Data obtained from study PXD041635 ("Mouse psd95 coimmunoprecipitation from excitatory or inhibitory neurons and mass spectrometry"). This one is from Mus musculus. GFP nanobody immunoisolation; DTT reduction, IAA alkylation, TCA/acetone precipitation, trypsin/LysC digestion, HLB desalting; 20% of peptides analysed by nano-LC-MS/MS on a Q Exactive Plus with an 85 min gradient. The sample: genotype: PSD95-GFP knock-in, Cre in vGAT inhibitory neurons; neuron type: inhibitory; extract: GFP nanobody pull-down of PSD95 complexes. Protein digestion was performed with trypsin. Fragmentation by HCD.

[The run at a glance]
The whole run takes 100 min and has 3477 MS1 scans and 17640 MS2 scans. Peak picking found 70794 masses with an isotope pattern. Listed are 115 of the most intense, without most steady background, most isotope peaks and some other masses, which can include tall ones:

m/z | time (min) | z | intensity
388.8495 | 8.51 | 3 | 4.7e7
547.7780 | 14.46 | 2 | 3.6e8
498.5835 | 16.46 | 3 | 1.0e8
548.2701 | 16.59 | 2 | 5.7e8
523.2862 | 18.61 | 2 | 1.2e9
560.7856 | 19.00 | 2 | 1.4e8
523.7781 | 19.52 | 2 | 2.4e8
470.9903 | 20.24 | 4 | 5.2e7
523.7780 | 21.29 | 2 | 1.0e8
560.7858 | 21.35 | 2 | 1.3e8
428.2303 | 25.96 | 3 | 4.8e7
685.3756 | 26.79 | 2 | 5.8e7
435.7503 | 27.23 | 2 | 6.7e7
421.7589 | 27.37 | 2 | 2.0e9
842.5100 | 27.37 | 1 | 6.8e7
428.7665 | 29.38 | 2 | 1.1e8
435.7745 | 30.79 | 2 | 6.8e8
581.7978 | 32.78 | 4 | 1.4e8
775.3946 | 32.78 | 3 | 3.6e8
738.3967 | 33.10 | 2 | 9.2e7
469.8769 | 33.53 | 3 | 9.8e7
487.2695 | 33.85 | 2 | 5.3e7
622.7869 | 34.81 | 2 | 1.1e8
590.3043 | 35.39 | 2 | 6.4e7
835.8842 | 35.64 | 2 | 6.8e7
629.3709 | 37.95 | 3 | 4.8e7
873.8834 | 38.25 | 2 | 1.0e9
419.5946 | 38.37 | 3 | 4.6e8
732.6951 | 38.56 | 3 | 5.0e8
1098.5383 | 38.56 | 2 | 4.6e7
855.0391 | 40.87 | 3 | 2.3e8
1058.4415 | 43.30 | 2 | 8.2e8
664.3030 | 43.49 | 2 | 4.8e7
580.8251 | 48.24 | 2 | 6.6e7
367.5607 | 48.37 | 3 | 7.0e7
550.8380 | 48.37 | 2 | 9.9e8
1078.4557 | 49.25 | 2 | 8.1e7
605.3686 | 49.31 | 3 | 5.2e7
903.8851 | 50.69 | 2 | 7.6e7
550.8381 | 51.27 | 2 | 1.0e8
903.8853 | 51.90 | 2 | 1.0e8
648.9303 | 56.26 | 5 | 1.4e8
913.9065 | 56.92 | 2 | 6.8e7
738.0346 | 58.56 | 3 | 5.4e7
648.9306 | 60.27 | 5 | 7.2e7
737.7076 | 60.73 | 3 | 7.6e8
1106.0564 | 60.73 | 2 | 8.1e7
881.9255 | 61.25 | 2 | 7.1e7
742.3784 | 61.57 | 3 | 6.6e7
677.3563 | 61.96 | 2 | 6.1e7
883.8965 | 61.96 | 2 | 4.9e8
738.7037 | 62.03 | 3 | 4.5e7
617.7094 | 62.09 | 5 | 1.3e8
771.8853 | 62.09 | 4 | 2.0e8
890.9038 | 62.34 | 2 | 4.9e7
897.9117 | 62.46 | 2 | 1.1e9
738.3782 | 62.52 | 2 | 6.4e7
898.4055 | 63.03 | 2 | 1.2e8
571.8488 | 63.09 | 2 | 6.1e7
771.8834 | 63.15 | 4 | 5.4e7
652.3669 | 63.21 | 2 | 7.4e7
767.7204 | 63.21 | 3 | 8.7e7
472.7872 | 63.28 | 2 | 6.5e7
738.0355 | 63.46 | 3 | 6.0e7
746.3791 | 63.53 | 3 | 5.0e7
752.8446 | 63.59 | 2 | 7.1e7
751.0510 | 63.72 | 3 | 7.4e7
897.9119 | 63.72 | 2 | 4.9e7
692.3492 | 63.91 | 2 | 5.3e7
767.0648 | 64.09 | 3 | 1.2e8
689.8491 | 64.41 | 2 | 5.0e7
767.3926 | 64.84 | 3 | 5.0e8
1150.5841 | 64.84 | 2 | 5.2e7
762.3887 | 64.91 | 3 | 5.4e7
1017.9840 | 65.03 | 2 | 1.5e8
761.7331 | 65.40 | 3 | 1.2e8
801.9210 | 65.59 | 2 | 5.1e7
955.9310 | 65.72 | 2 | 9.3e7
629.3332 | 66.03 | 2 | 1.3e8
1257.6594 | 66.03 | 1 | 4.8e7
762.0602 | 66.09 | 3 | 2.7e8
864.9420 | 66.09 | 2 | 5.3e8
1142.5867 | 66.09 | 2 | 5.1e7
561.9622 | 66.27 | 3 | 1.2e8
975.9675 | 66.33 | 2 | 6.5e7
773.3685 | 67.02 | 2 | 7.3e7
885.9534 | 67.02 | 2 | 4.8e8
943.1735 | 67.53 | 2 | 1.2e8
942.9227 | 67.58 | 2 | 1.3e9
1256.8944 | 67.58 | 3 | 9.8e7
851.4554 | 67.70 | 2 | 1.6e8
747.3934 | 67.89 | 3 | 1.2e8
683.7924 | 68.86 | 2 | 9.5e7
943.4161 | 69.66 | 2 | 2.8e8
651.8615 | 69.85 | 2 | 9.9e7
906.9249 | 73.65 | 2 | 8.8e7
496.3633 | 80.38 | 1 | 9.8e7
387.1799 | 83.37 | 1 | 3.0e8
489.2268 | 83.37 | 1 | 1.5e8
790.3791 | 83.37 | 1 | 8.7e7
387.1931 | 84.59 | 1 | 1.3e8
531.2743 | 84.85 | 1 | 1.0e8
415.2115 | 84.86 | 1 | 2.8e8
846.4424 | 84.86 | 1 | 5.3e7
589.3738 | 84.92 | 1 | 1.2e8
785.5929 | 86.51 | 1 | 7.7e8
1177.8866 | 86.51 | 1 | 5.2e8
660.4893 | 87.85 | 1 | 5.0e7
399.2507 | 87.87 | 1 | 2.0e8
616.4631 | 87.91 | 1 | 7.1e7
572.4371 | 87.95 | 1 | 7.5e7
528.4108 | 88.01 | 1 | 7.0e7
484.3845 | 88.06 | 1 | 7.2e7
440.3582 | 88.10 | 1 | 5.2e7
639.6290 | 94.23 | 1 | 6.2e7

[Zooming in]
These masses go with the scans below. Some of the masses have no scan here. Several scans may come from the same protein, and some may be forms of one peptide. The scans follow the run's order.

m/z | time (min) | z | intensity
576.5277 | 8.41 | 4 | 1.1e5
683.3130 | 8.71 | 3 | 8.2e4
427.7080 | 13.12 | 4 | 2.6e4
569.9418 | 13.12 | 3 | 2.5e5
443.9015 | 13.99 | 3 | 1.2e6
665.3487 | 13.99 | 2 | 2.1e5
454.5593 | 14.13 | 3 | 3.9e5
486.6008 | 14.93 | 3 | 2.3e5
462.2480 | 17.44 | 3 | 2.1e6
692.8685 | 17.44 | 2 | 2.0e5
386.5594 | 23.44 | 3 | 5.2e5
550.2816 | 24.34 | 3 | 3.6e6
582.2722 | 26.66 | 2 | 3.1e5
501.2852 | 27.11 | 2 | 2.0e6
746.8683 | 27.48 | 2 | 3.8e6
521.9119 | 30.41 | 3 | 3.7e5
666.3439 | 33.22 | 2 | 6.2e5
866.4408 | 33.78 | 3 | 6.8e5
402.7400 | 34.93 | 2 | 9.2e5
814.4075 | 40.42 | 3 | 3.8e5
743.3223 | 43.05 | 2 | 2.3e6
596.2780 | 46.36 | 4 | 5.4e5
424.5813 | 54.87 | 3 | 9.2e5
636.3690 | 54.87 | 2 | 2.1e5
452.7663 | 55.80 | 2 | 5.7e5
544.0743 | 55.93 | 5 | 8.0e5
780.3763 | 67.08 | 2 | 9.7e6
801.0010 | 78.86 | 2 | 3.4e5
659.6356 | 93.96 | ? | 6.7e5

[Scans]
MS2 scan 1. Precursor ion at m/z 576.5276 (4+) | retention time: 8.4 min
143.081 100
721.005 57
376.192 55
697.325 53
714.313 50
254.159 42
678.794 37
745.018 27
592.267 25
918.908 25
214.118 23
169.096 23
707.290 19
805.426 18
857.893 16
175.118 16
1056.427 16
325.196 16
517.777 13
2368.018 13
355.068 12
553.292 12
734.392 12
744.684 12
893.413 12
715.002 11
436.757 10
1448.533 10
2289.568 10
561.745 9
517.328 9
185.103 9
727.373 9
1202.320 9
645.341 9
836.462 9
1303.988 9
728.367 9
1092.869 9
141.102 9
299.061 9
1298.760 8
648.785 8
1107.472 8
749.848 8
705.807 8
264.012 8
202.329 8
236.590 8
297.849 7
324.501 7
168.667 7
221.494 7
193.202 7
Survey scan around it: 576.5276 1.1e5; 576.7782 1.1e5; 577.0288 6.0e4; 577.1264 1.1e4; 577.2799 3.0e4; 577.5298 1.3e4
Peptide call: AAAPRPPGSAASGRPHDDTDSNR
How sure: 99%
Explained peaks:
- 175.118: y1
- 376.192: y3
- 592.267: y5
- 707.290: y6
- 1056.427: y9
- 678.794: y12^2+
- 714.313: y13^2+
- 918.908: y18^2+
- 697.325: y20^3+
- 721.005: y21^3+
- 744.684: y22^3+
- 143.081: b2
- 214.118: b3
- 805.426: b9
- 705.807: y13-NH3^2+
- 141.102: int(AP-CO)
- 169.096: int(AP)
- 254.159: int(PR)
- 325.196: int(APR)
- 745.018: y22^3+ iso1

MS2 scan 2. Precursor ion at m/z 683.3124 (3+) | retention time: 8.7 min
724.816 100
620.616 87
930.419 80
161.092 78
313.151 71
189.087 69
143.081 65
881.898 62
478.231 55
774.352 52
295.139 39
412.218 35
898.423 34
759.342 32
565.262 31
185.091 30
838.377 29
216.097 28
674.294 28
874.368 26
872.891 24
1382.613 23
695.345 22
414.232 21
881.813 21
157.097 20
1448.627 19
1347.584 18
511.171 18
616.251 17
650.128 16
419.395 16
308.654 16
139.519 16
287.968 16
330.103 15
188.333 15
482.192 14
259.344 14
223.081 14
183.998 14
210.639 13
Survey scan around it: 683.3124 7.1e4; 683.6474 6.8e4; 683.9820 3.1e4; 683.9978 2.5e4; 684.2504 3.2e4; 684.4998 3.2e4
Peptide call: STPSQVTSEEKDGHSPM[+15.9949]SK
How sure: 99%
Explained peaks:
- 478.231: y4
- 565.262: y5
- 759.342: y7
- 874.368: y8
- 1347.584: y12
- 674.294: y12^2+
- 1448.627: y13
- 724.816: y13^2+
- 774.352: y14^2+
- 838.377: y15^2+
- 881.898: y16^2+
- 930.419: y17^2+
- 620.616: y17^3+
- 189.087: b2
- 414.232: y4-CH4SO
- 695.345: y7-CH4SO
- 872.891: y16-H2O^2+
- 898.423: y17-CH4SO^2+
- 161.092: a2
- 157.097: int(PS-CO)
- 185.091: int(PS)
- 216.097: int(SQ)
- 295.139: int(PSQ-H2O)
- 313.151: int(PSQ)
- 412.218: int(PSQV)

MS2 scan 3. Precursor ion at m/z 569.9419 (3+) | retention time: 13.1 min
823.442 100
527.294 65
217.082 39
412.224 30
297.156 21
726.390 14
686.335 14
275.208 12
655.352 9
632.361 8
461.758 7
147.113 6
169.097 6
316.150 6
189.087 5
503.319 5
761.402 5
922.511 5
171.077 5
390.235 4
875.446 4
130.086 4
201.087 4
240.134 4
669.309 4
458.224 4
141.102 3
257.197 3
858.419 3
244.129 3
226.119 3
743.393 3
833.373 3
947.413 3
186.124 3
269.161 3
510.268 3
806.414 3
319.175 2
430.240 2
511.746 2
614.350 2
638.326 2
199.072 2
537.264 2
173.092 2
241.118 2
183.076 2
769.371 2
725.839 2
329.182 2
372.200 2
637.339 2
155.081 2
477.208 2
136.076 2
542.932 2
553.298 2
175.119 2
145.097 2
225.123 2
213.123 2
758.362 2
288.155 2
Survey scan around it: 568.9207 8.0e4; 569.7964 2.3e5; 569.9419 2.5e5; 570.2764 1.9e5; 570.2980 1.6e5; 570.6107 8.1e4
Peptide call: KEAELDM[+15.9949]NEELDKK
How sure: 99%
Explained peaks:
- 147.113: y1
- 275.208: y2
- 390.235: y3
- 503.319: y4
- 632.361: y5
- 761.402: y6
- 875.446: y7
- 511.746: y8^2+
- 725.839: y12^2+
- 329.182: b3
- 458.224: b4
- 686.335: b6
- 833.373: b7
- 947.413: b8
- 130.086: y1-NH3
- 257.197: y2-H2O
- 614.350: y5-H2O
- 743.393: y6-H2O
- 372.200: y6-H2O^2+
- 858.419: y7-NH3
- 240.134: b2-H2O
- 241.118: b2-NH3
- 553.298: b5-H2O
- 669.309: b6-NH3
- 769.371: b7-CH4SO
Probably mixed in: TDVPAQPGPTR [z=2] - y1 175.119, b2 217.082, b3 316.150, y4 430.240, y5 527.294, y6 655.352, y7 726.390, y8 823.442, y9 922.511

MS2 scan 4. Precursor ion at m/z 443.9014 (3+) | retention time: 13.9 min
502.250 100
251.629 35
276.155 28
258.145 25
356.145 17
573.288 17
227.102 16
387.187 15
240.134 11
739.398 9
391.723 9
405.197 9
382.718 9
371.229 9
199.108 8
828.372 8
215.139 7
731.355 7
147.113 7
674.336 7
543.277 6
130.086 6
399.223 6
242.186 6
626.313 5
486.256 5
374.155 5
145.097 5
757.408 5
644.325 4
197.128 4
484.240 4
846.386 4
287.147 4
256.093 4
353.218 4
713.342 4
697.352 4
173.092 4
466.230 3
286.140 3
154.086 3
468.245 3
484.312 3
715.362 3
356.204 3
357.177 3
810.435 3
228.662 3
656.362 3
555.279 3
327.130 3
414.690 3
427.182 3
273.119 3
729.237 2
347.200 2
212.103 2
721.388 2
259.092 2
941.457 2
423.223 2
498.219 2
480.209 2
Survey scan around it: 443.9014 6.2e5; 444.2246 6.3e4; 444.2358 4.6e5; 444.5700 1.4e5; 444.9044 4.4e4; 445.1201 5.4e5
Peptide call: LKELN[+0.9840]GTAPEEK
How sure: 99%
Explained peaks:
- 147.113: y1
- 276.155: y2
- 405.197: y3
- 502.250: y4
- 251.629: y4^2+
- 573.288: y5
- 287.147: y5^2+
- 674.336: y6
- 731.355: y7
- 846.386: y8
- 242.186: b2
- 371.229: b3
- 484.312: b4
- 656.362: b6
- 757.408: b7
- 130.086: y1-NH3
- 258.145: y2-H2O
- 387.187: y3-H2O
- 484.240: y4-H2O
- 555.279: y5-H2O
- 713.342: y7-H2O
- 357.177: y7-H2O^2+
- 828.372: y8-H2O
- 414.690: y8-H2O^2+
- 941.457: y9-H2O
- 353.218: b3-H2O
- 739.398: b7-H2O
- 810.435: b8-H2O
- 145.097: int(TA-CO)
- 173.092: int(TA)
- 199.108: int(PE-CO)
- 227.102: int(PE)
- 259.092: int(EE)
- 286.140: int(LN[+0.9840]G)
- 356.145: int(PEE)
- 427.182: int(APEE)
- 486.256: int(KELN[+0.9840])

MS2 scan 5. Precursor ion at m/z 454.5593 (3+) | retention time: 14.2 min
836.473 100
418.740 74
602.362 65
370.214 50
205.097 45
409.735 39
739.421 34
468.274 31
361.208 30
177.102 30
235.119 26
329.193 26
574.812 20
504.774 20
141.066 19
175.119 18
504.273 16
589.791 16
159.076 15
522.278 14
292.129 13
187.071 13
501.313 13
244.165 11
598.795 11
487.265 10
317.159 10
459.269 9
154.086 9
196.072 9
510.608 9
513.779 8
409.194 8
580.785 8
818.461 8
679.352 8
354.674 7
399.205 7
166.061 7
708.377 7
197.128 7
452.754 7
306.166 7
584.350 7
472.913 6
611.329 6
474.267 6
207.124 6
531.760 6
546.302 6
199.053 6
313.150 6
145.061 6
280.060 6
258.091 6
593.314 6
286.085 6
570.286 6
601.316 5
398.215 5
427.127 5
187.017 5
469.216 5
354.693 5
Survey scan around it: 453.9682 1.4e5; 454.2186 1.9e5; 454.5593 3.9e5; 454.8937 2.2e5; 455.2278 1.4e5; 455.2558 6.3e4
Peptide call: none found

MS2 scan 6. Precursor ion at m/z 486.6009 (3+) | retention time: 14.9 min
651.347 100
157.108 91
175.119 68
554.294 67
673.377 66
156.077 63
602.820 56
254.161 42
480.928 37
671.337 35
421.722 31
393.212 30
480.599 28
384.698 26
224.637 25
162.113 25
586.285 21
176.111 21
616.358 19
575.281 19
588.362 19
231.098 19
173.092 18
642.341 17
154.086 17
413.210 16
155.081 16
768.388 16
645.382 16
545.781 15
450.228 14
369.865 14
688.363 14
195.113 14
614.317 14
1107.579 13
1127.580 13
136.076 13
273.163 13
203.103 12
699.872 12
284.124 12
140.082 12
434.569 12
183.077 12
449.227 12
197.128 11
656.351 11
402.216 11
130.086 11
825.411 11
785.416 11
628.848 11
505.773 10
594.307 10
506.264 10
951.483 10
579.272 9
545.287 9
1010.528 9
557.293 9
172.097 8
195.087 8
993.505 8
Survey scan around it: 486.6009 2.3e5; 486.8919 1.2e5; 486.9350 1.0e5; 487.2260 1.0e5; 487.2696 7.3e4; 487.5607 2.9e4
Peptide call: RPPPPAGPGGGWRR
How sure: 99%
Explained peaks:
- 175.119: y1
- 688.363: y6
- 785.416: y7
- 393.212: y7^2+
- 421.722: y8^2+
- 1010.528: y10
- 505.773: y10^2+
- 1107.579: y11
- 554.294: y11^2+
- 369.865: y11^3+
- 602.820: y12^2+
- 402.216: y12^3+
- 651.347: y13^2+
- 434.569: y13^3+
- 254.161: b2
- 176.111: b3^2+
- 224.637: b4^2+
- 273.163: b5^2+
- 616.358: b6
- 673.377: b7
- 1127.580: b12
- 642.341: b13^2+
- 157.108: y1-H2O
- 557.293: y4-NH3
- 614.317: y5-NH3
- 671.337: y6-NH3
- 768.388: y7-NH3
- 384.698: y7-NH3^2+
- 825.411: y8-NH3
- 413.210: y8-NH3^2+
- 993.505: y10-NH3
- 545.781: y11-NH3^2+
- 594.307: y12-NH3^2+
- 656.351: b7-NH3
- 588.362: a6
- 645.382: a7
- 480.599: precursor-H2O^3+
- 480.928: precursor-NH3^3+
- 155.081: int(GP)
- 195.113: int(PP)

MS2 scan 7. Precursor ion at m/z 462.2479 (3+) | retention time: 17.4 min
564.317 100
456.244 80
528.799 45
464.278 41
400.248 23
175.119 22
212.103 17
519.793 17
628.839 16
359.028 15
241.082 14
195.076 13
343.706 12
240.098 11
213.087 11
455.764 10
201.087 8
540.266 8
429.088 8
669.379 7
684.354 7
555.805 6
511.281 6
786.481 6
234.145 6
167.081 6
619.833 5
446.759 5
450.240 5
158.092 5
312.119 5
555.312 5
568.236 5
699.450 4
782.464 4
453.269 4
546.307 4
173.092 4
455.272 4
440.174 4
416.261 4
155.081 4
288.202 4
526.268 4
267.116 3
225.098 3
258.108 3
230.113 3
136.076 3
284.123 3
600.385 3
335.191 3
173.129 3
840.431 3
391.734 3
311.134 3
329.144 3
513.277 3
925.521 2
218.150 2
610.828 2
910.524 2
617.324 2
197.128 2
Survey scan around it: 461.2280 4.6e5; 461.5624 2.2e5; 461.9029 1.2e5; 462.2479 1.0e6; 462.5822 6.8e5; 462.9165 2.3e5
Peptide call: QEAEQLRNQIR
How sure: 99%
Explained peaks:
- 175.119: y1
- 288.202: y2
- 416.261: y3
- 343.706: y5^2+
- 400.248: y6^2+
- 464.278: y7^2+
- 528.799: y8^2+
- 564.317: y9^2+
- 628.839: y10^2+
- 258.108: b2
- 329.144: b3
- 158.092: y1-NH3
- 513.277: y4-NH3
- 669.379: y5-NH3
- 335.191: y5-NH3^2+
- 782.464: y6-NH3
- 391.734: y6-NH3^2+
- 910.524: y7-NH3
- 455.764: y7-NH3^2+
- 519.793: y8-H2O^2+
- 555.312: y9-H2O^2+
- 555.805: y9-NH3^2+
- 619.833: y10-H2O^2+
- 240.098: b2-H2O
- 241.082: b2-NH3
- 311.134: b3-H2O
- 312.119: b3-NH3
- 440.174: b4-H2O
- 568.236: b5-H2O
- 540.266: b9-H2O^2+
- 230.113: a2
- 456.244: precursor-H2O^3+
- 173.092: int(EA-CO)
- 201.087: int(EA)

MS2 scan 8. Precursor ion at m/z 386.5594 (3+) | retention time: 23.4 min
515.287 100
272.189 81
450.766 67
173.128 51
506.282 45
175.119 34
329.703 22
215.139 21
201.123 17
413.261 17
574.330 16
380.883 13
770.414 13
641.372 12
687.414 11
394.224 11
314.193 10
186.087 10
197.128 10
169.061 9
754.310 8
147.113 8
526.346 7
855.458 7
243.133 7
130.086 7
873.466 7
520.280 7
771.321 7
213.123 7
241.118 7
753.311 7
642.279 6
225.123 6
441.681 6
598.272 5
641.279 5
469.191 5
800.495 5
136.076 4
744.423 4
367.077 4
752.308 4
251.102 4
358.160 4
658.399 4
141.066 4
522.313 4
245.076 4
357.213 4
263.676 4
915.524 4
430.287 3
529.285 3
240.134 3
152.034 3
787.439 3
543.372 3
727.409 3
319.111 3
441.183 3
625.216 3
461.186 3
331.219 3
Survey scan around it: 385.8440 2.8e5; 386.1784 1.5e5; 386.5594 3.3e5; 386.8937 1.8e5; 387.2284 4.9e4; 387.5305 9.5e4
Peptide call: KELEDLVRR
How sure: 99%
Explained peaks:
- 175.119: y1
- 331.219: y2
- 430.287: y3
- 543.372: y4
- 272.189: y4^2+
- 658.399: y5
- 329.703: y5^2+
- 787.439: y6
- 394.224: y6^2+
- 450.766: y7^2+
- 515.287: y8^2+
- 314.193: y2-NH3
- 413.261: y3-NH3
- 526.346: y4-NH3
- 263.676: y4-NH3^2+
- 641.372: y5-NH3
- 770.414: y6-NH3
- 506.282: y8-H2O^2+
- 240.134: b2-H2O
- 241.118: b2-NH3
- 598.272: b5-NH3
- 380.883: precursor-NH3^3+
- 215.139: int(EL-CO)
- 225.123: int(EL-H2O)
- 243.133: int(EL)
- 245.076: int(ED)
- 358.160: int(LED)

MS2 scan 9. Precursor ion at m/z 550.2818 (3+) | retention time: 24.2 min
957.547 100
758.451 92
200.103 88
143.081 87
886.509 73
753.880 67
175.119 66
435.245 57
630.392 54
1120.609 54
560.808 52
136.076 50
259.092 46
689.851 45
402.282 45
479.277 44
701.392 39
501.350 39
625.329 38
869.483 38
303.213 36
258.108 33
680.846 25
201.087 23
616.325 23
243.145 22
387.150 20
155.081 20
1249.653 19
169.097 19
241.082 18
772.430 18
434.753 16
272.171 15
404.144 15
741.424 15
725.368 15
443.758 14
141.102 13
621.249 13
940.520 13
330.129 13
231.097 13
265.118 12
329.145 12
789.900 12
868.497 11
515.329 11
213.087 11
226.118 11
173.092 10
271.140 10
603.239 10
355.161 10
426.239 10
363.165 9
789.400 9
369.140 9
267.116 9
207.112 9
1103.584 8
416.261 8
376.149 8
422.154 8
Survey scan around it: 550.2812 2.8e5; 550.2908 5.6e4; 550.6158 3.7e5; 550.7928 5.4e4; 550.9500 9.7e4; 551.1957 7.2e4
Peptide call: AAGAEEYAQQEVVKR
How sure: 99%
Explained peaks:
- 175.119: y1
- 303.213: y2
- 402.282: y3
- 501.350: y4
- 630.392: y5
- 758.451: y6
- 886.509: y7
- 443.758: y7^2+
- 957.547: y8
- 479.277: y8^2+
- 1120.609: y9
- 560.808: y9^2+
- 1249.653: y10
- 625.329: y10^2+
- 689.851: y11^2+
- 725.368: y12^2+
- 753.880: y13^2+
- 789.400: y14^2+
- 143.081: b2
- 200.103: b3
- 271.140: b4
- 741.424: y6-NH3
- 868.497: y7-H2O
- 869.483: y7-NH3
- 434.753: y7-H2O^2+
- 435.245: y7-NH3^2+
- 940.520: y8-NH3
- 1103.584: y9-NH3
- 616.325: y10-H2O^2+
- 680.846: y11-H2O^2+
- 243.145: a4
- 173.092: int(AE-CO)
- 201.087: int(AE)
- 231.097: int(EE-CO)
- 241.082: int(EE-H2O)
- 258.108: int(QE)
- 259.092: int(EE)
- 329.145: int(AGAE)
- 330.129: int(AEE)
- 363.165: int(YAQ)
- 387.150: int(GAEE)
- 404.144: int(EEY-H2O)
- 422.154: int(EEY)
- 136.076: immonium Y
- 789.900: y14^2+ iso1

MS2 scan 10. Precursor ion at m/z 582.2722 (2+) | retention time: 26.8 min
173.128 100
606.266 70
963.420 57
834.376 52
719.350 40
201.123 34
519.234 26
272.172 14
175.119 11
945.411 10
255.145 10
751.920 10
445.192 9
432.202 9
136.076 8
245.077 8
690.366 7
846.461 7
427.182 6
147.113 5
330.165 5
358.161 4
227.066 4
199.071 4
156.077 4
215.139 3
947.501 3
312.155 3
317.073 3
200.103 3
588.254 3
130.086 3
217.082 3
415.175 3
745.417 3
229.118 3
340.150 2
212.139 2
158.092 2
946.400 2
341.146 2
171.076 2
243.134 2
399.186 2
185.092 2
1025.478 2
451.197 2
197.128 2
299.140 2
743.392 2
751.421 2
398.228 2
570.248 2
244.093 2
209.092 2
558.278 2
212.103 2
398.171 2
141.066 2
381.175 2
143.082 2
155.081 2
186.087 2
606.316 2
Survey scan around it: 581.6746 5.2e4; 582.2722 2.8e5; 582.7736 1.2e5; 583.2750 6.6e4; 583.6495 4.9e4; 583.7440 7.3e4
Peptide call: SLEDLSSC[+57.0215]PR
How sure: 99%
Explained peaks:
- 175.119: y1
- 272.172: y2
- 432.202: y3
- 519.234: y4
- 606.266: y5
- 719.350: y6
- 834.376: y7
- 963.420: y8
- 201.123: b2
- 330.165: b3
- 445.192: b4
- 558.278: b5
- 158.092: y1-NH3
- 255.145: y2-NH3
- 415.175: y3-NH3
- 588.254: y5-H2O
- 945.411: y8-H2O
- 946.400: y8-NH3
- 312.155: b3-H2O
- 427.182: b4-H2O
- 173.128: a2
- 215.139: int(LE-CO)
- 217.082: int(ED-CO)
- 227.066: int(ED-H2O)
- 229.118: int(DL)
- 243.134: int(LE)
- 245.077: int(ED)
- 340.150: int(LED-H2O)
- 358.161: int(LED)

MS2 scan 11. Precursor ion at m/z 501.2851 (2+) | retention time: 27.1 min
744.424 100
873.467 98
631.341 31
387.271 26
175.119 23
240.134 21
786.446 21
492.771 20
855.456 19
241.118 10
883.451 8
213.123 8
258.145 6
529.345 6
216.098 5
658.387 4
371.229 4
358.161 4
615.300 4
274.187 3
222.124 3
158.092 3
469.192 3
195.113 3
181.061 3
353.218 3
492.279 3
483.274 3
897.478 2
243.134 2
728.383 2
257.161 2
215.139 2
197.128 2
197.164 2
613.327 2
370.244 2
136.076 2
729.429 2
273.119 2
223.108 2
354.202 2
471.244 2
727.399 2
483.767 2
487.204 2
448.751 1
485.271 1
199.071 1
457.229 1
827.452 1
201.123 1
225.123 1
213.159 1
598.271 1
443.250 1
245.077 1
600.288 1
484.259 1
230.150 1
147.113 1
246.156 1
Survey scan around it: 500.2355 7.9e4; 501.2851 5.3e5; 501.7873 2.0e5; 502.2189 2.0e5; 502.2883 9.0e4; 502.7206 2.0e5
Against scan 8, the neutral mass is about 156.10 Da lighter. The peaks in common include scan 8's y1. Shifted by that mass: that scan's y3 to 274.187 (y2 here), y4 to 387.271 (y3 here), y6 to 631.341 (y5 here).
Peptide call: KELEDLVR
How sure: 99%
Explained peaks:
- 175.119: y1
- 274.187: y2
- 387.271: y3
- 631.341: y5
- 744.424: y6
- 873.467: y7
- 258.145: b2
- 371.229: b3
- 615.300: b5
- 728.383: b6
- 827.452: b7
- 158.092: y1-NH3
- 257.161: y2-NH3
- 370.244: y3-NH3
- 485.271: y4-NH3
- 613.327: y5-H2O
- 727.399: y6-NH3
- 855.456: y7-H2O
- 240.134: b2-H2O
- 241.118: b2-NH3
- 353.218: b3-H2O
- 354.202: b3-NH3
- 598.271: b5-NH3
- 230.150: a2
- 492.279: precursor-H2O^2+
- 492.771: precursor-NH3^2+
- 213.159: int(LV)
- 215.139: int(EL-CO)
- 225.123: int(EL-H2O)
- 243.134: int(EL)
- 245.077: int(ED)
- 358.161: int(LED)
- 457.229: int(EDLV)
- 471.244: int(LEDL)
- 487.204: int(ELED)

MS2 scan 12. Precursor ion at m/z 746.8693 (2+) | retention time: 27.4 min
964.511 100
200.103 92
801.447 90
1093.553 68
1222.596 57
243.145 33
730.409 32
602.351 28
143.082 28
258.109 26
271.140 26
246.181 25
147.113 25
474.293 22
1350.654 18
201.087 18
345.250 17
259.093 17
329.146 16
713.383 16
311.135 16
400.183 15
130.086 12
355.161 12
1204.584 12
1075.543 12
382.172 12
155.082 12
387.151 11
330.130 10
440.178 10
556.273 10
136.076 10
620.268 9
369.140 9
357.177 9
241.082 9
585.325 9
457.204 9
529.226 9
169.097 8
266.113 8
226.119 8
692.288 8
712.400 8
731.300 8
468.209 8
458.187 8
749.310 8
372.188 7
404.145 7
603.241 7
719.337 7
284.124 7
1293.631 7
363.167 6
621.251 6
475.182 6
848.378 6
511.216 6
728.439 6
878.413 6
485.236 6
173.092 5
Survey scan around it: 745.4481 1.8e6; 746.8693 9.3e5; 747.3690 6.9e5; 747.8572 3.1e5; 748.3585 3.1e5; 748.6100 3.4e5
Against scan 9, the neutral mass is about 156.10 Da lighter. The peaks in common include that scan's b2, b3 and b4. Moved by the same mass: that scan's y2 to 147.113 (y1 here), y3 to 246.181 (y2 here), y4 to 345.250 (y3 here), y5 to 474.293 (y4 here), y6 to 602.351 (y5 here).
Peptide call: AAGAEEYAQQEVVK
How sure: 99%
Explained peaks:
- 147.113: y1
- 246.181: y2
- 345.250: y3
- 474.293: y4
- 602.351: y5
- 730.409: y6
- 801.447: y7
- 964.511: y8
- 1093.553: y9
- 1222.596: y10
- 1293.631: y11
- 1350.654: y12
- 143.082: b2
- 200.103: b3
- 271.140: b4
- 400.183: b5
- 529.226: b6
- 692.288: b7
- 130.086: y1-NH3
- 585.325: y5-NH3
- 712.400: y6-H2O
- 713.383: y6-NH3
- 1075.543: y9-H2O
- 1204.584: y10-H2O
- 382.172: b5-H2O
- 511.216: b6-H2O
- 243.145: a4
- 372.188: a5
- 173.092: int(AE-CO)
- 201.087: int(AE)
- 241.082: int(EE-H2O)
- 258.109: int(QE)
- 259.093: int(EE)
- 329.146: int(AGAE)
- 330.130: int(AEE)
- 357.177: int(QEV)
- 363.167: int(YAQ)
- 387.151: int(GAEE)
- 457.204: int(AQQE)
- 485.236: int(QQEV)
- 136.076: immonium Y

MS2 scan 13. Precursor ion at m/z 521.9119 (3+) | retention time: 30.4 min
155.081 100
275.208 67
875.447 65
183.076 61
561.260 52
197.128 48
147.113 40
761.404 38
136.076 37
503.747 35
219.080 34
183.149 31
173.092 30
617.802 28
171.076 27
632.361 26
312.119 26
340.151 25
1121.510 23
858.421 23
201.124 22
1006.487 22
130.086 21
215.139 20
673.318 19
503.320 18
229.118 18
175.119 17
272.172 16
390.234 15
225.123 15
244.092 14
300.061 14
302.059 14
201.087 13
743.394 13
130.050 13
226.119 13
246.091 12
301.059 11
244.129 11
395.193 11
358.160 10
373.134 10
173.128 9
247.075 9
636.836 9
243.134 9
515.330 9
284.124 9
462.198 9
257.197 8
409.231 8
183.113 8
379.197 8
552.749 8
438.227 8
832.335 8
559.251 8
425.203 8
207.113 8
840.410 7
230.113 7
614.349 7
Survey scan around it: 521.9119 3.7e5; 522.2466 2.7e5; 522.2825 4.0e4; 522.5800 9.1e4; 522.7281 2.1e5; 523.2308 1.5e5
Against scan 3, the neutral mass is about 144.09 Da lighter. Recurring here: that scan's y1, y2, y3, y4, y5, y6 and y7.
Peptide call: EAELDMNEELDKK
How sure: 99%
Explained peaks:
- 147.113: y1
- 275.208: y2
- 390.234: y3
- 503.320: y4
- 632.361: y5
- 761.404: y6
- 875.447: y7
- 438.227: y7^2+
- 1006.487: y8
- 503.747: y8^2+
- 1121.510: y9
- 561.260: y9^2+
- 617.802: y10^2+
- 201.087: b2
- 130.086: y1-NH3
- 257.197: y2-H2O
- 614.349: y5-H2O
- 743.394: y6-H2O
- 858.421: y7-NH3
- 552.749: y9-NH3^2+
- 673.318: y11-H2O^2+
- 183.076: b2-H2O
- 312.119: b3-H2O
- 425.203: b4-H2O
- 173.092: a2
- 201.124: int(LD-CO)
- 215.139: int(EL-CO)
- 219.080: int(DM-CO)
- 225.123: int(EL-H2O)
- 229.118: int(LD)
- 243.134: int(EL)
- 244.092: int(NE)
- 244.129: int(DK)
- 246.091: int(MN)
- 247.075: int(DM)
- 340.151: int(ELD-H2O)
- 358.160: int(ELD)
- 373.134: int(NEE)

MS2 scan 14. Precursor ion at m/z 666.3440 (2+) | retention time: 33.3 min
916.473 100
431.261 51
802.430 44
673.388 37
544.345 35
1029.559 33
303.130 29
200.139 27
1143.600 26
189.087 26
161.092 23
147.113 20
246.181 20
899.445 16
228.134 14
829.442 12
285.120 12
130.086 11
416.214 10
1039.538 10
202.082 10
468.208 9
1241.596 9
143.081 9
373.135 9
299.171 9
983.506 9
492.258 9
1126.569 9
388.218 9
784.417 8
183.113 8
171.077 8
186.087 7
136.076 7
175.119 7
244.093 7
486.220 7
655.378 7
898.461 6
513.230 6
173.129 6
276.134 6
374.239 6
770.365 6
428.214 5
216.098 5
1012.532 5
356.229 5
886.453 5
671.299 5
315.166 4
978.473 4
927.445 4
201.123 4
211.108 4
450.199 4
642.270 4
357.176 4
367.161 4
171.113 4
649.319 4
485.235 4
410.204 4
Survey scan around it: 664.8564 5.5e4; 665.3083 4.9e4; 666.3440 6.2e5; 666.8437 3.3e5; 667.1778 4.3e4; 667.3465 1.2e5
Peptide call: TSNLNEELGQVK
How sure: 99%
Explained peaks:
- 147.113: y1
- 246.181: y2
- 374.239: y3
- 431.261: y4
- 544.345: y5
- 673.388: y6
- 802.430: y7
- 916.473: y8
- 1029.559: y9
- 1143.600: y10
- 189.087: b2
- 303.130: b3
- 416.214: b4
- 130.086: y1-NH3
- 356.229: y3-H2O
- 655.378: y6-H2O
- 784.417: y7-H2O
- 898.461: y8-H2O
- 899.445: y8-NH3
- 1012.532: y9-NH3
- 1126.569: y10-NH3
- 171.077: b2-H2O
- 285.120: b3-H2O
- 513.230: b5-NH3
- 642.270: b6-NH3
- 161.092: a2
- 388.218: a4
- 171.113: int(LG)
- 186.087: int(GQ)
- 200.139: int(NL-CO)
- 202.082: int(SN)
- 216.098: int(NE-CO)
- 228.134: int(NL)
- 244.093: int(NE)
- 299.171: int(LGQ)
- 315.166: int(SNL)
- 357.176: int(LNE)
- 373.135: int(NEE)
- 428.214: int(ELGQ)
- 486.220: int(LNEE)

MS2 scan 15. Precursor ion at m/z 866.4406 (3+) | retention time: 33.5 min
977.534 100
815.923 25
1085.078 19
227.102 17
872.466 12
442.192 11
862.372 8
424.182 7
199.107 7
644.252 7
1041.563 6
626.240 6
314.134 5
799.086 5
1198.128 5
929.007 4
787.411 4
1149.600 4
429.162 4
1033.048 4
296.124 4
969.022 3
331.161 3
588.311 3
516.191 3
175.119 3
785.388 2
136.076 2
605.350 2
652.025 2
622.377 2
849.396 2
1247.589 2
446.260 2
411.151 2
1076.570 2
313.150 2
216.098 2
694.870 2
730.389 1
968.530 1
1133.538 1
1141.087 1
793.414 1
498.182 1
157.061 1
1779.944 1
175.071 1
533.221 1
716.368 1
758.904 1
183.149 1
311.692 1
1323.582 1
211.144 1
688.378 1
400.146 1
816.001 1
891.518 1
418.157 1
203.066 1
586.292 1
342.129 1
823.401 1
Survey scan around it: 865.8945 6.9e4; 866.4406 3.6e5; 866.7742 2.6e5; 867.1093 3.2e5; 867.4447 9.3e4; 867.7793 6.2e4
Peptide call: SDPESQPLLGGGAGGPSAGAPTAPPPRR
How sure: 99%
Explained peaks:
- 175.119: y1
- 622.377: y5
- 311.692: y5^2+
- 891.518: y8
- 446.260: y8^2+
- 694.870: y15^2+
- 730.389: y16^2+
- 758.904: y17^2+
- 787.411: y18^2+
- 815.923: y19^2+
- 872.466: y20^2+
- 929.007: y21^2+
- 977.534: y22^2+
- 1041.563: y23^2+
- 1085.078: y24^2+
- 1149.600: y25^2+
- 1198.128: y26^2+
- 799.086: y26^3+
- 203.066: b2
- 429.162: b4
- 516.191: b5
- 644.252: b6
- 605.350: y5-NH3
- 968.530: y22-H2O^2+
- 969.022: y22-NH3^2+
- 1033.048: y23-NH3^2+
- 1076.570: y24-NH3^2+
- 1141.087: y25-NH3^2+
- 411.151: b4-H2O
- 498.182: b5-H2O
- 626.240: b6-H2O
- 175.071: a2
- 183.149: int(PL-CO)
- 199.107: int(PT)
- 211.144: int(PL)
- 216.098: int(SQ)
- 227.102: int(PE)
- 296.124: int(PES-H2O)
- 313.150: int(SQP)
- 314.134: int(PES)
- 342.129: int(DPE)
- 442.192: int(PESQ)

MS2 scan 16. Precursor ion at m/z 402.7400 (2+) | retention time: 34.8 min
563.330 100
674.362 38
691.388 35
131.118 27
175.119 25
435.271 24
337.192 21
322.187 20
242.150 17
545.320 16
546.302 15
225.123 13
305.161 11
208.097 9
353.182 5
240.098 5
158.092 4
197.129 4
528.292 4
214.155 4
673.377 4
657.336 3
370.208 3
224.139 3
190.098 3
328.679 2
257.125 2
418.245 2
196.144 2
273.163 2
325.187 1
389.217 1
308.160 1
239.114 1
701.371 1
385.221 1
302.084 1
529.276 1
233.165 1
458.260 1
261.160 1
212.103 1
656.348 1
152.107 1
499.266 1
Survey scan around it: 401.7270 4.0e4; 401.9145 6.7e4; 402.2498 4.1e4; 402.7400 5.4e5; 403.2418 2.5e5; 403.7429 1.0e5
Peptide call: LQAGLFR
How sure: 55%
Other possibilities: LQALGFR (confidence 10%)
These differ by one swap of neighbours.
Explained peaks, taking the likeliest candidate:
- 175.119: y1
- 322.187: y2
- 435.271: y3
- 563.330: y5
- 691.388: y6
- 242.150: b2
- 370.208: b4
- 158.092: y1-NH3
- 305.161: y2-NH3
- 418.245: y3-NH3
- 546.302: y5-NH3
- 674.362: y6-NH3
- 224.139: b2-H2O
- 225.123: b2-NH3
- 353.182: b4-NH3
- 214.155: a2
- 233.165: int(LF-CO)
- 257.125: int(QAG)
- 261.160: int(LF)
- 389.217: int(AGLF)

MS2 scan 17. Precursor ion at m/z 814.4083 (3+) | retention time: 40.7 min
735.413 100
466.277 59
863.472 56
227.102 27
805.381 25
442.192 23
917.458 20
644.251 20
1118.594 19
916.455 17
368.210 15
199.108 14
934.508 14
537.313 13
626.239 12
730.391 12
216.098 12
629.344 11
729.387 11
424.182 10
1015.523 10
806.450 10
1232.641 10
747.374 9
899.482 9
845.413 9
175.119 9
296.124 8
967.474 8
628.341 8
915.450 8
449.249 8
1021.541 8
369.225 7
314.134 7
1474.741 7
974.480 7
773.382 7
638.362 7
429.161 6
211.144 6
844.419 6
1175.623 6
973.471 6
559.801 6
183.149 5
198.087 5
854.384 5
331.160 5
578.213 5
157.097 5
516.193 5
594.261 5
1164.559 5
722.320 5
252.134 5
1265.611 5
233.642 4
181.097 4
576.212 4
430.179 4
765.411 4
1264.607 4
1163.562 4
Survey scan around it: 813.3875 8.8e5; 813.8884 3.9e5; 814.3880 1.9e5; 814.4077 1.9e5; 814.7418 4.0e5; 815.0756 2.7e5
Against scan 15, the neutral mass is about 156.10 Da lighter. Recurring here: scan 15's b4, b5, b6 and y1. Shifted by that mass, divided by the ion's charge: that scan's y5 to 466.277 (y4 here), y5^2+ to 233.642 (y4^2+ here), y8 to 735.413 (y7 here), y8^2+ to 368.210 (y7^2+ here), y22^2+ to 899.482 (y21^2+ here).
Peptide call: SDPESQPLLGGGAGGPSAGAPTAPPPR
How sure: 99%
Explained peaks:
- 175.119: y1
- 369.225: y3
- 466.277: y4
- 233.642: y4^2+
- 537.313: y5
- 638.362: y6
- 735.413: y7
- 368.210: y7^2+
- 806.450: y8
- 863.472: y9
- 934.508: y10
- 1021.541: y11
- 1118.594: y12
- 559.801: y12^2+
- 1175.623: y13
- 1232.641: y14
- 1474.741: y18
- 899.482: y21^2+
- 429.161: b4
- 516.193: b5
- 644.251: b6
- 854.384: b8
- 967.474: b9
- 449.249: y4-NH3
- 626.239: b6-H2O
- 181.097: int(PT-H2O)
- 183.149: int(PL-CO)
- 199.108: int(PT)
- 211.144: int(PL)
- 227.102: int(PE)
- 296.124: int(PES-H2O)
- 314.134: int(PES)
- 442.192: int(PESQ)
Probably mixed in: QSFTM[+15.9949]VADTPENLR [z=2] - b2 216.098, y5 628.341, y6 729.387, y7 844.419, y8 915.450

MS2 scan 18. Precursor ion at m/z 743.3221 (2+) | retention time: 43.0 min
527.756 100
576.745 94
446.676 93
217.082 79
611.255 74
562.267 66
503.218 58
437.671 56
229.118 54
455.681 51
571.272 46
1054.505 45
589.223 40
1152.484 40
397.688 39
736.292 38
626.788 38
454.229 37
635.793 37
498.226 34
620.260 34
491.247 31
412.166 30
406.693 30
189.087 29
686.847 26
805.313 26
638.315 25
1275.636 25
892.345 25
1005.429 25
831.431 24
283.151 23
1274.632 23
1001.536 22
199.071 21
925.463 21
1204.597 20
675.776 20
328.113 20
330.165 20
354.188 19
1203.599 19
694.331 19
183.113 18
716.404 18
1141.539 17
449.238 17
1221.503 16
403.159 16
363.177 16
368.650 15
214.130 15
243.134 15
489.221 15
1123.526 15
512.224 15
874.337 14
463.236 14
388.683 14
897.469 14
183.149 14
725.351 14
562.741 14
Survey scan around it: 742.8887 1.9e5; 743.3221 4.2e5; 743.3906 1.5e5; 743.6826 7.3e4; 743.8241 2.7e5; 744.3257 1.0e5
Peptide call: RGS[+79.9663]AHFSSLESEV
How sure: 98%
Explained peaks:
- 214.130: b2
- 589.223: b5
- 736.292: b6
- 368.650: b6^2+
- 412.166: b7^2+
- 455.681: b8^2+
- 512.224: b9^2+
- 1152.484: b10
- 576.745: b10^2+
- 620.260: b11^2+
- 229.118: y2-H2O
- 283.151: b3-H3PO4
- 354.188: b4-H3PO4
- 491.247: b5-H3PO4
- 638.315: b6-H3PO4
- 725.351: b7-H3PO4
- 805.313: b7-H2O
- 363.177: b7-H3PO4^2+
- 403.159: b7-H2O^2+
- 892.345: b8-H2O
- 406.693: b8-H3PO4^2+
- 446.676: b8-H2O^2+
- 925.463: b9-H3PO4
- 1005.429: b9-H2O
- 463.236: b9-H3PO4^2+
- 503.218: b9-H2O^2+
- 1054.505: b10-H3PO4
- 527.756: b10-H3PO4^2+
- 1141.539: b11-H3PO4
- 1221.503: b11-H2O
- 571.272: b11-H3PO4^2+
- 611.255: b11-H2O^2+
- 635.793: b12-H3PO4^2+
- 675.776: b12-H2O^2+
- 694.331: precursor-H3PO4^2+
- 189.087: int(ES-CO)
- 199.071: int(ES-H2O)
- 217.082: int(ES)
- 243.134: int(LE)
- 330.165: int(SLE)

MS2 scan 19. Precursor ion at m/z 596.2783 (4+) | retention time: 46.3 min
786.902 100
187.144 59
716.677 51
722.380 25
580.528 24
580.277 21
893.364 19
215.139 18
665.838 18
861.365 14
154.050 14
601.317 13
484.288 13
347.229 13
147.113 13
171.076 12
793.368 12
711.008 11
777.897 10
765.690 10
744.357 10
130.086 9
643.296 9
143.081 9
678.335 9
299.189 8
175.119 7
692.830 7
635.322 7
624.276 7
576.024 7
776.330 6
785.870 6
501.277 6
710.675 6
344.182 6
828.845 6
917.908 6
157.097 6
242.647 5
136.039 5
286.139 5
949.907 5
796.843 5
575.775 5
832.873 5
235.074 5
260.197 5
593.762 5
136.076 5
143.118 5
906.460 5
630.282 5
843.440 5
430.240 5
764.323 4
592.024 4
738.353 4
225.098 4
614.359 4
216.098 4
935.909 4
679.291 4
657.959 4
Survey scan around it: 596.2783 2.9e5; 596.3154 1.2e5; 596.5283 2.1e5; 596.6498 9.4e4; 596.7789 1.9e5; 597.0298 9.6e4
Peptide call: SM[+15.9949]DESRLDREYEEEIHSLK
How sure: 99%
Explained peaks:
- 147.113: y1
- 260.197: y2
- 347.229: y3
- 484.288: y4
- 242.647: y4^2+
- 299.189: y5^2+
- 635.322: y15^3+
- 678.335: y16^3+
- 716.677: y17^3+
- 765.690: y18^3+
- 235.074: b2
- 764.323: b12^2+
- 828.845: b13^2+
- 893.364: b14^2+
- 949.907: b15^2+
- 679.291: b16^3+
- 130.086: y1-NH3
- 171.076: b2-CH4SO
- 580.277: precursor-CH4SO^4+
- 592.024: precursor-NH3^4+
- 136.076: immonium Y
- 580.528: precursor-CH4SO^4+ iso1

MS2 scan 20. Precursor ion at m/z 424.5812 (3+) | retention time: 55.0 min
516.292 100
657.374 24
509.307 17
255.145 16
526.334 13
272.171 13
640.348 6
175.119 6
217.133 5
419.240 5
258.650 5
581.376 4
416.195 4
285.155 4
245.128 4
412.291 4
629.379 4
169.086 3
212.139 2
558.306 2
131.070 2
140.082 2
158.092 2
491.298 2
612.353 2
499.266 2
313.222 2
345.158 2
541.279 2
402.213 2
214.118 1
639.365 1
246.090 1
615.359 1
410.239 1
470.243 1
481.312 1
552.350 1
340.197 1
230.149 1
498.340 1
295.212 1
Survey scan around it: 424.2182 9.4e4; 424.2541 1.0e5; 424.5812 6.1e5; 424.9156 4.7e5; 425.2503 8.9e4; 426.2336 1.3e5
Peptide call: KLAVNMVPFPR
How sure: 99%
Explained peaks:
- 175.119: y1
- 272.171: y2
- 419.240: y3
- 516.292: y4
- 258.650: y4^2+
- 615.359: y5
- 313.222: b3
- 412.291: b4
- 526.334: b5
- 657.374: b6
- 158.092: y1-NH3
- 255.145: y2-NH3
- 402.213: y3-NH3
- 499.266: y4-NH3
- 295.212: b3-H2O
- 509.307: b5-NH3
- 639.365: b6-H2O
- 640.348: b6-NH3
- 498.340: a5
- 629.379: a6
- 214.118: int(VN)
- 217.133: int(PF-CO)
- 245.128: int(PF)
- 246.090: int(NM)
- 285.155: int(AVN)
- 345.158: int(VNM)
- 416.195: int(AVNM)

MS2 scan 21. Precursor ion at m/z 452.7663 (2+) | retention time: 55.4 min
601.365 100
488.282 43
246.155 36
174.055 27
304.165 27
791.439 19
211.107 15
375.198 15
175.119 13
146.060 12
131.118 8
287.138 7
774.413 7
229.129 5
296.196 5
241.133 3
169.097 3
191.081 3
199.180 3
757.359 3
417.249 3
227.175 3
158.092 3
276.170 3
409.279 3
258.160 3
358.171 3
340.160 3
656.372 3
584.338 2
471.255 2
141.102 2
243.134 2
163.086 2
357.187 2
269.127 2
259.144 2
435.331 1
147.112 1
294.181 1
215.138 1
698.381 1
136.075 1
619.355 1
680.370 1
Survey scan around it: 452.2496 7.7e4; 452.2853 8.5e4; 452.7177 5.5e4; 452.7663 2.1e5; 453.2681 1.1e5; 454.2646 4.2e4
Peptide call: LIFNLER
How sure: 90%
Explained peaks:
- 175.119: y1
- 304.165: y2
- 417.249: y3
- 791.439: y6
- 227.175: b2
- 488.282: b4
- 601.365: b5
- 158.092: y1-NH3
- 287.138: y2-NH3
- 774.413: y6-NH3
- 471.255: b4-NH3
- 584.338: b5-NH3
- 199.180: a2
- 215.138: int(LE-CO)
- 243.134: int(LE)

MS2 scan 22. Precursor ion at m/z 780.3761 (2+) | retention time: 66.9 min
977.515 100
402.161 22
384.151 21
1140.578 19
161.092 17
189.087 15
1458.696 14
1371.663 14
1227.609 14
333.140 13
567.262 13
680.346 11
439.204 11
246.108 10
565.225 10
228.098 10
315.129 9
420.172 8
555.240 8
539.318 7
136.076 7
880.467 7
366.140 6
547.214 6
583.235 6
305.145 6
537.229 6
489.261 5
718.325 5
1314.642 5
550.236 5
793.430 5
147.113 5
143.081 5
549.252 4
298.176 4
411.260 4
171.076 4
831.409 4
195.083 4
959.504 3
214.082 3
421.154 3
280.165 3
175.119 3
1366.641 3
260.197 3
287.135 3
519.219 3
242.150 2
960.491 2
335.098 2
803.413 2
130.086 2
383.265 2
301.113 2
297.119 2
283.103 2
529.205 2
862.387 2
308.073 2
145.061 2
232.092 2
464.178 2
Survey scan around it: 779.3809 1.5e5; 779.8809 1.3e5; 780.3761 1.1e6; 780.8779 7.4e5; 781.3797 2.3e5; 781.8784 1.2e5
Peptide call: GSTSGFLNIM[+15.9949]M[+15.9949]ELK
How sure: 90%
Explained peaks:
- 147.113: y1
- 260.197: y2
- 1227.609: y10
- 1314.642: y11
- 145.061: b2
- 246.108: b3
- 333.140: b4
- 537.229: b6
- 130.086: y1-NH3
- 228.098: b3-H2O
- 315.129: b4-H2O
- 519.219: b6-H2O
- 305.145: a4

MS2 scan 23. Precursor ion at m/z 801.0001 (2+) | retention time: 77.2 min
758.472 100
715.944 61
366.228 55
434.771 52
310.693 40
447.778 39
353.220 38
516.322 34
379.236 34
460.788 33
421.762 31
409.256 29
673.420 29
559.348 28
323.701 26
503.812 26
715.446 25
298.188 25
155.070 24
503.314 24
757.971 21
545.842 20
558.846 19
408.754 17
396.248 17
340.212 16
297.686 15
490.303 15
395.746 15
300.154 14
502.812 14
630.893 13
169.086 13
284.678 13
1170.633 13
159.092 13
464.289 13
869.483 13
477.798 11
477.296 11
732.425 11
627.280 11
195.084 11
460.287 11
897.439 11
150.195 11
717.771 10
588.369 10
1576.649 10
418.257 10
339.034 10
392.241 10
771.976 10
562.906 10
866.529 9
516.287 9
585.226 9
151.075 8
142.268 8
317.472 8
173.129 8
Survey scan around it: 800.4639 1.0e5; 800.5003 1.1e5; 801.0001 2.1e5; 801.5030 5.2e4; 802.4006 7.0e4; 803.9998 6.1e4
Peptide call: no confident match

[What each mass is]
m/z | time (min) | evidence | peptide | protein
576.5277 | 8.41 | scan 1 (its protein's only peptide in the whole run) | AAAPRPPGSAASGRPHDDTDSNR | Wipf2 (rests on one peptide)
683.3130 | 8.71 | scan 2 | STPSQVTSEEKDGHSPM[+15.9949]SK | Map1a
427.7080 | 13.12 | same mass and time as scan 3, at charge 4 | KEAELDM[+15.9949]NEELDKK | Pafah1b1
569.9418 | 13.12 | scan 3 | KEAELDM[+15.9949]NEELDKK | Pafah1b1
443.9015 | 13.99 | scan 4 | LKELN[+0.9840]GTAPEEK | Plaa
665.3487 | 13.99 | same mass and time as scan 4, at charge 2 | LKELN[+0.9840]GTAPEEK | Plaa
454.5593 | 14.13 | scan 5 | not assigned | -
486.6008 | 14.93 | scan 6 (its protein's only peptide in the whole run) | RPPPPAGPGGGWRR | Iqsec2 (rests on one peptide)
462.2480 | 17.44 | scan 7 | QEAEQLRNQIR | Gnb2
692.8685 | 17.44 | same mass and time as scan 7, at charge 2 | QEAEQLRNQIR | Gnb2
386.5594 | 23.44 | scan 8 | KELEDLVRR | Sirt2
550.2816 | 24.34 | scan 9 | AAGAEEYAQQEVVKR | Cnp
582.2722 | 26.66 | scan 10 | SLEDLSSC[+57.0215]PR | Grin2d
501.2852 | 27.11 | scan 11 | KELEDLVR | Sirt2
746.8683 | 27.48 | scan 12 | AAGAEEYAQQEVVK | Cnp
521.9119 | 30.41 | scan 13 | EAELDMNEELDKK | Pafah1b1
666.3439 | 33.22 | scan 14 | TSNLNEELGQVK | Atp8a1 (or a close relative)
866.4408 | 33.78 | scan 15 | SDPESQPLLGGGAGGPSAGAPTAPPPRR | Grin2d
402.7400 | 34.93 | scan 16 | LQAGLFR (uncertain) | -
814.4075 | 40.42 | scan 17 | SDPESQPLLGGGAGGPSAGAPTAPPPR | Grin2d
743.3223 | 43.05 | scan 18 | RGS[+79.9663]AHFSSLESEV | Grin2d
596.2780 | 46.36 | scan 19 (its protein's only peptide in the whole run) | SM[+15.9949]DESRLDREYEEEIHSLK | Syngap1 (rests on one peptide)
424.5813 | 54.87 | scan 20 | KLAVNMVPFPR | Tubb4b (or a close relative)
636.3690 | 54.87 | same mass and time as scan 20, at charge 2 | KLAVNMVPFPR | Tubb4b (or a close relative)
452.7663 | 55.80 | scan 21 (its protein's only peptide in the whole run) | LIFNLER | Zfp809 (rests on one peptide)
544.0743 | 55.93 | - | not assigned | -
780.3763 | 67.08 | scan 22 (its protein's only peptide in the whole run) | GSTSGFLNIM[+15.9949]M[+15.9949]ELK | Chd1 (rests on one peptide)
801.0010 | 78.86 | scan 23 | not assigned | -
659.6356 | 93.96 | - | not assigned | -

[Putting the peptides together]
- Scans 3 and 13: 2 peptides of Platelet-activating factor acetylhydrolase IB subunit beta (Pafah1b1, P63005). These scans cover residues 33-46 of its 410 residues.
- Scans 8 and 11: 2 peptides of NAD-dependent protein deacetylase sirtuin-2 (Sirt2, Q8VDQ8). These scans cover residues 339-347 of its 389 residues.
- Scans 9 and 12: 2 peptides of 2',3'-cyclic-nucleotide 3'-phosphodiesterase (Cnp, P16330). These scans cover residues 261-275 of its 420 residues.
- Scans 10, 15, 17 and 18: 4 peptides of Glutamate receptor ionotropic, NMDA 2D (Grin2d, Q03391). These scans cover residues 1059-1086, 1258-1267 and 1311-1323 of its 1323 residues.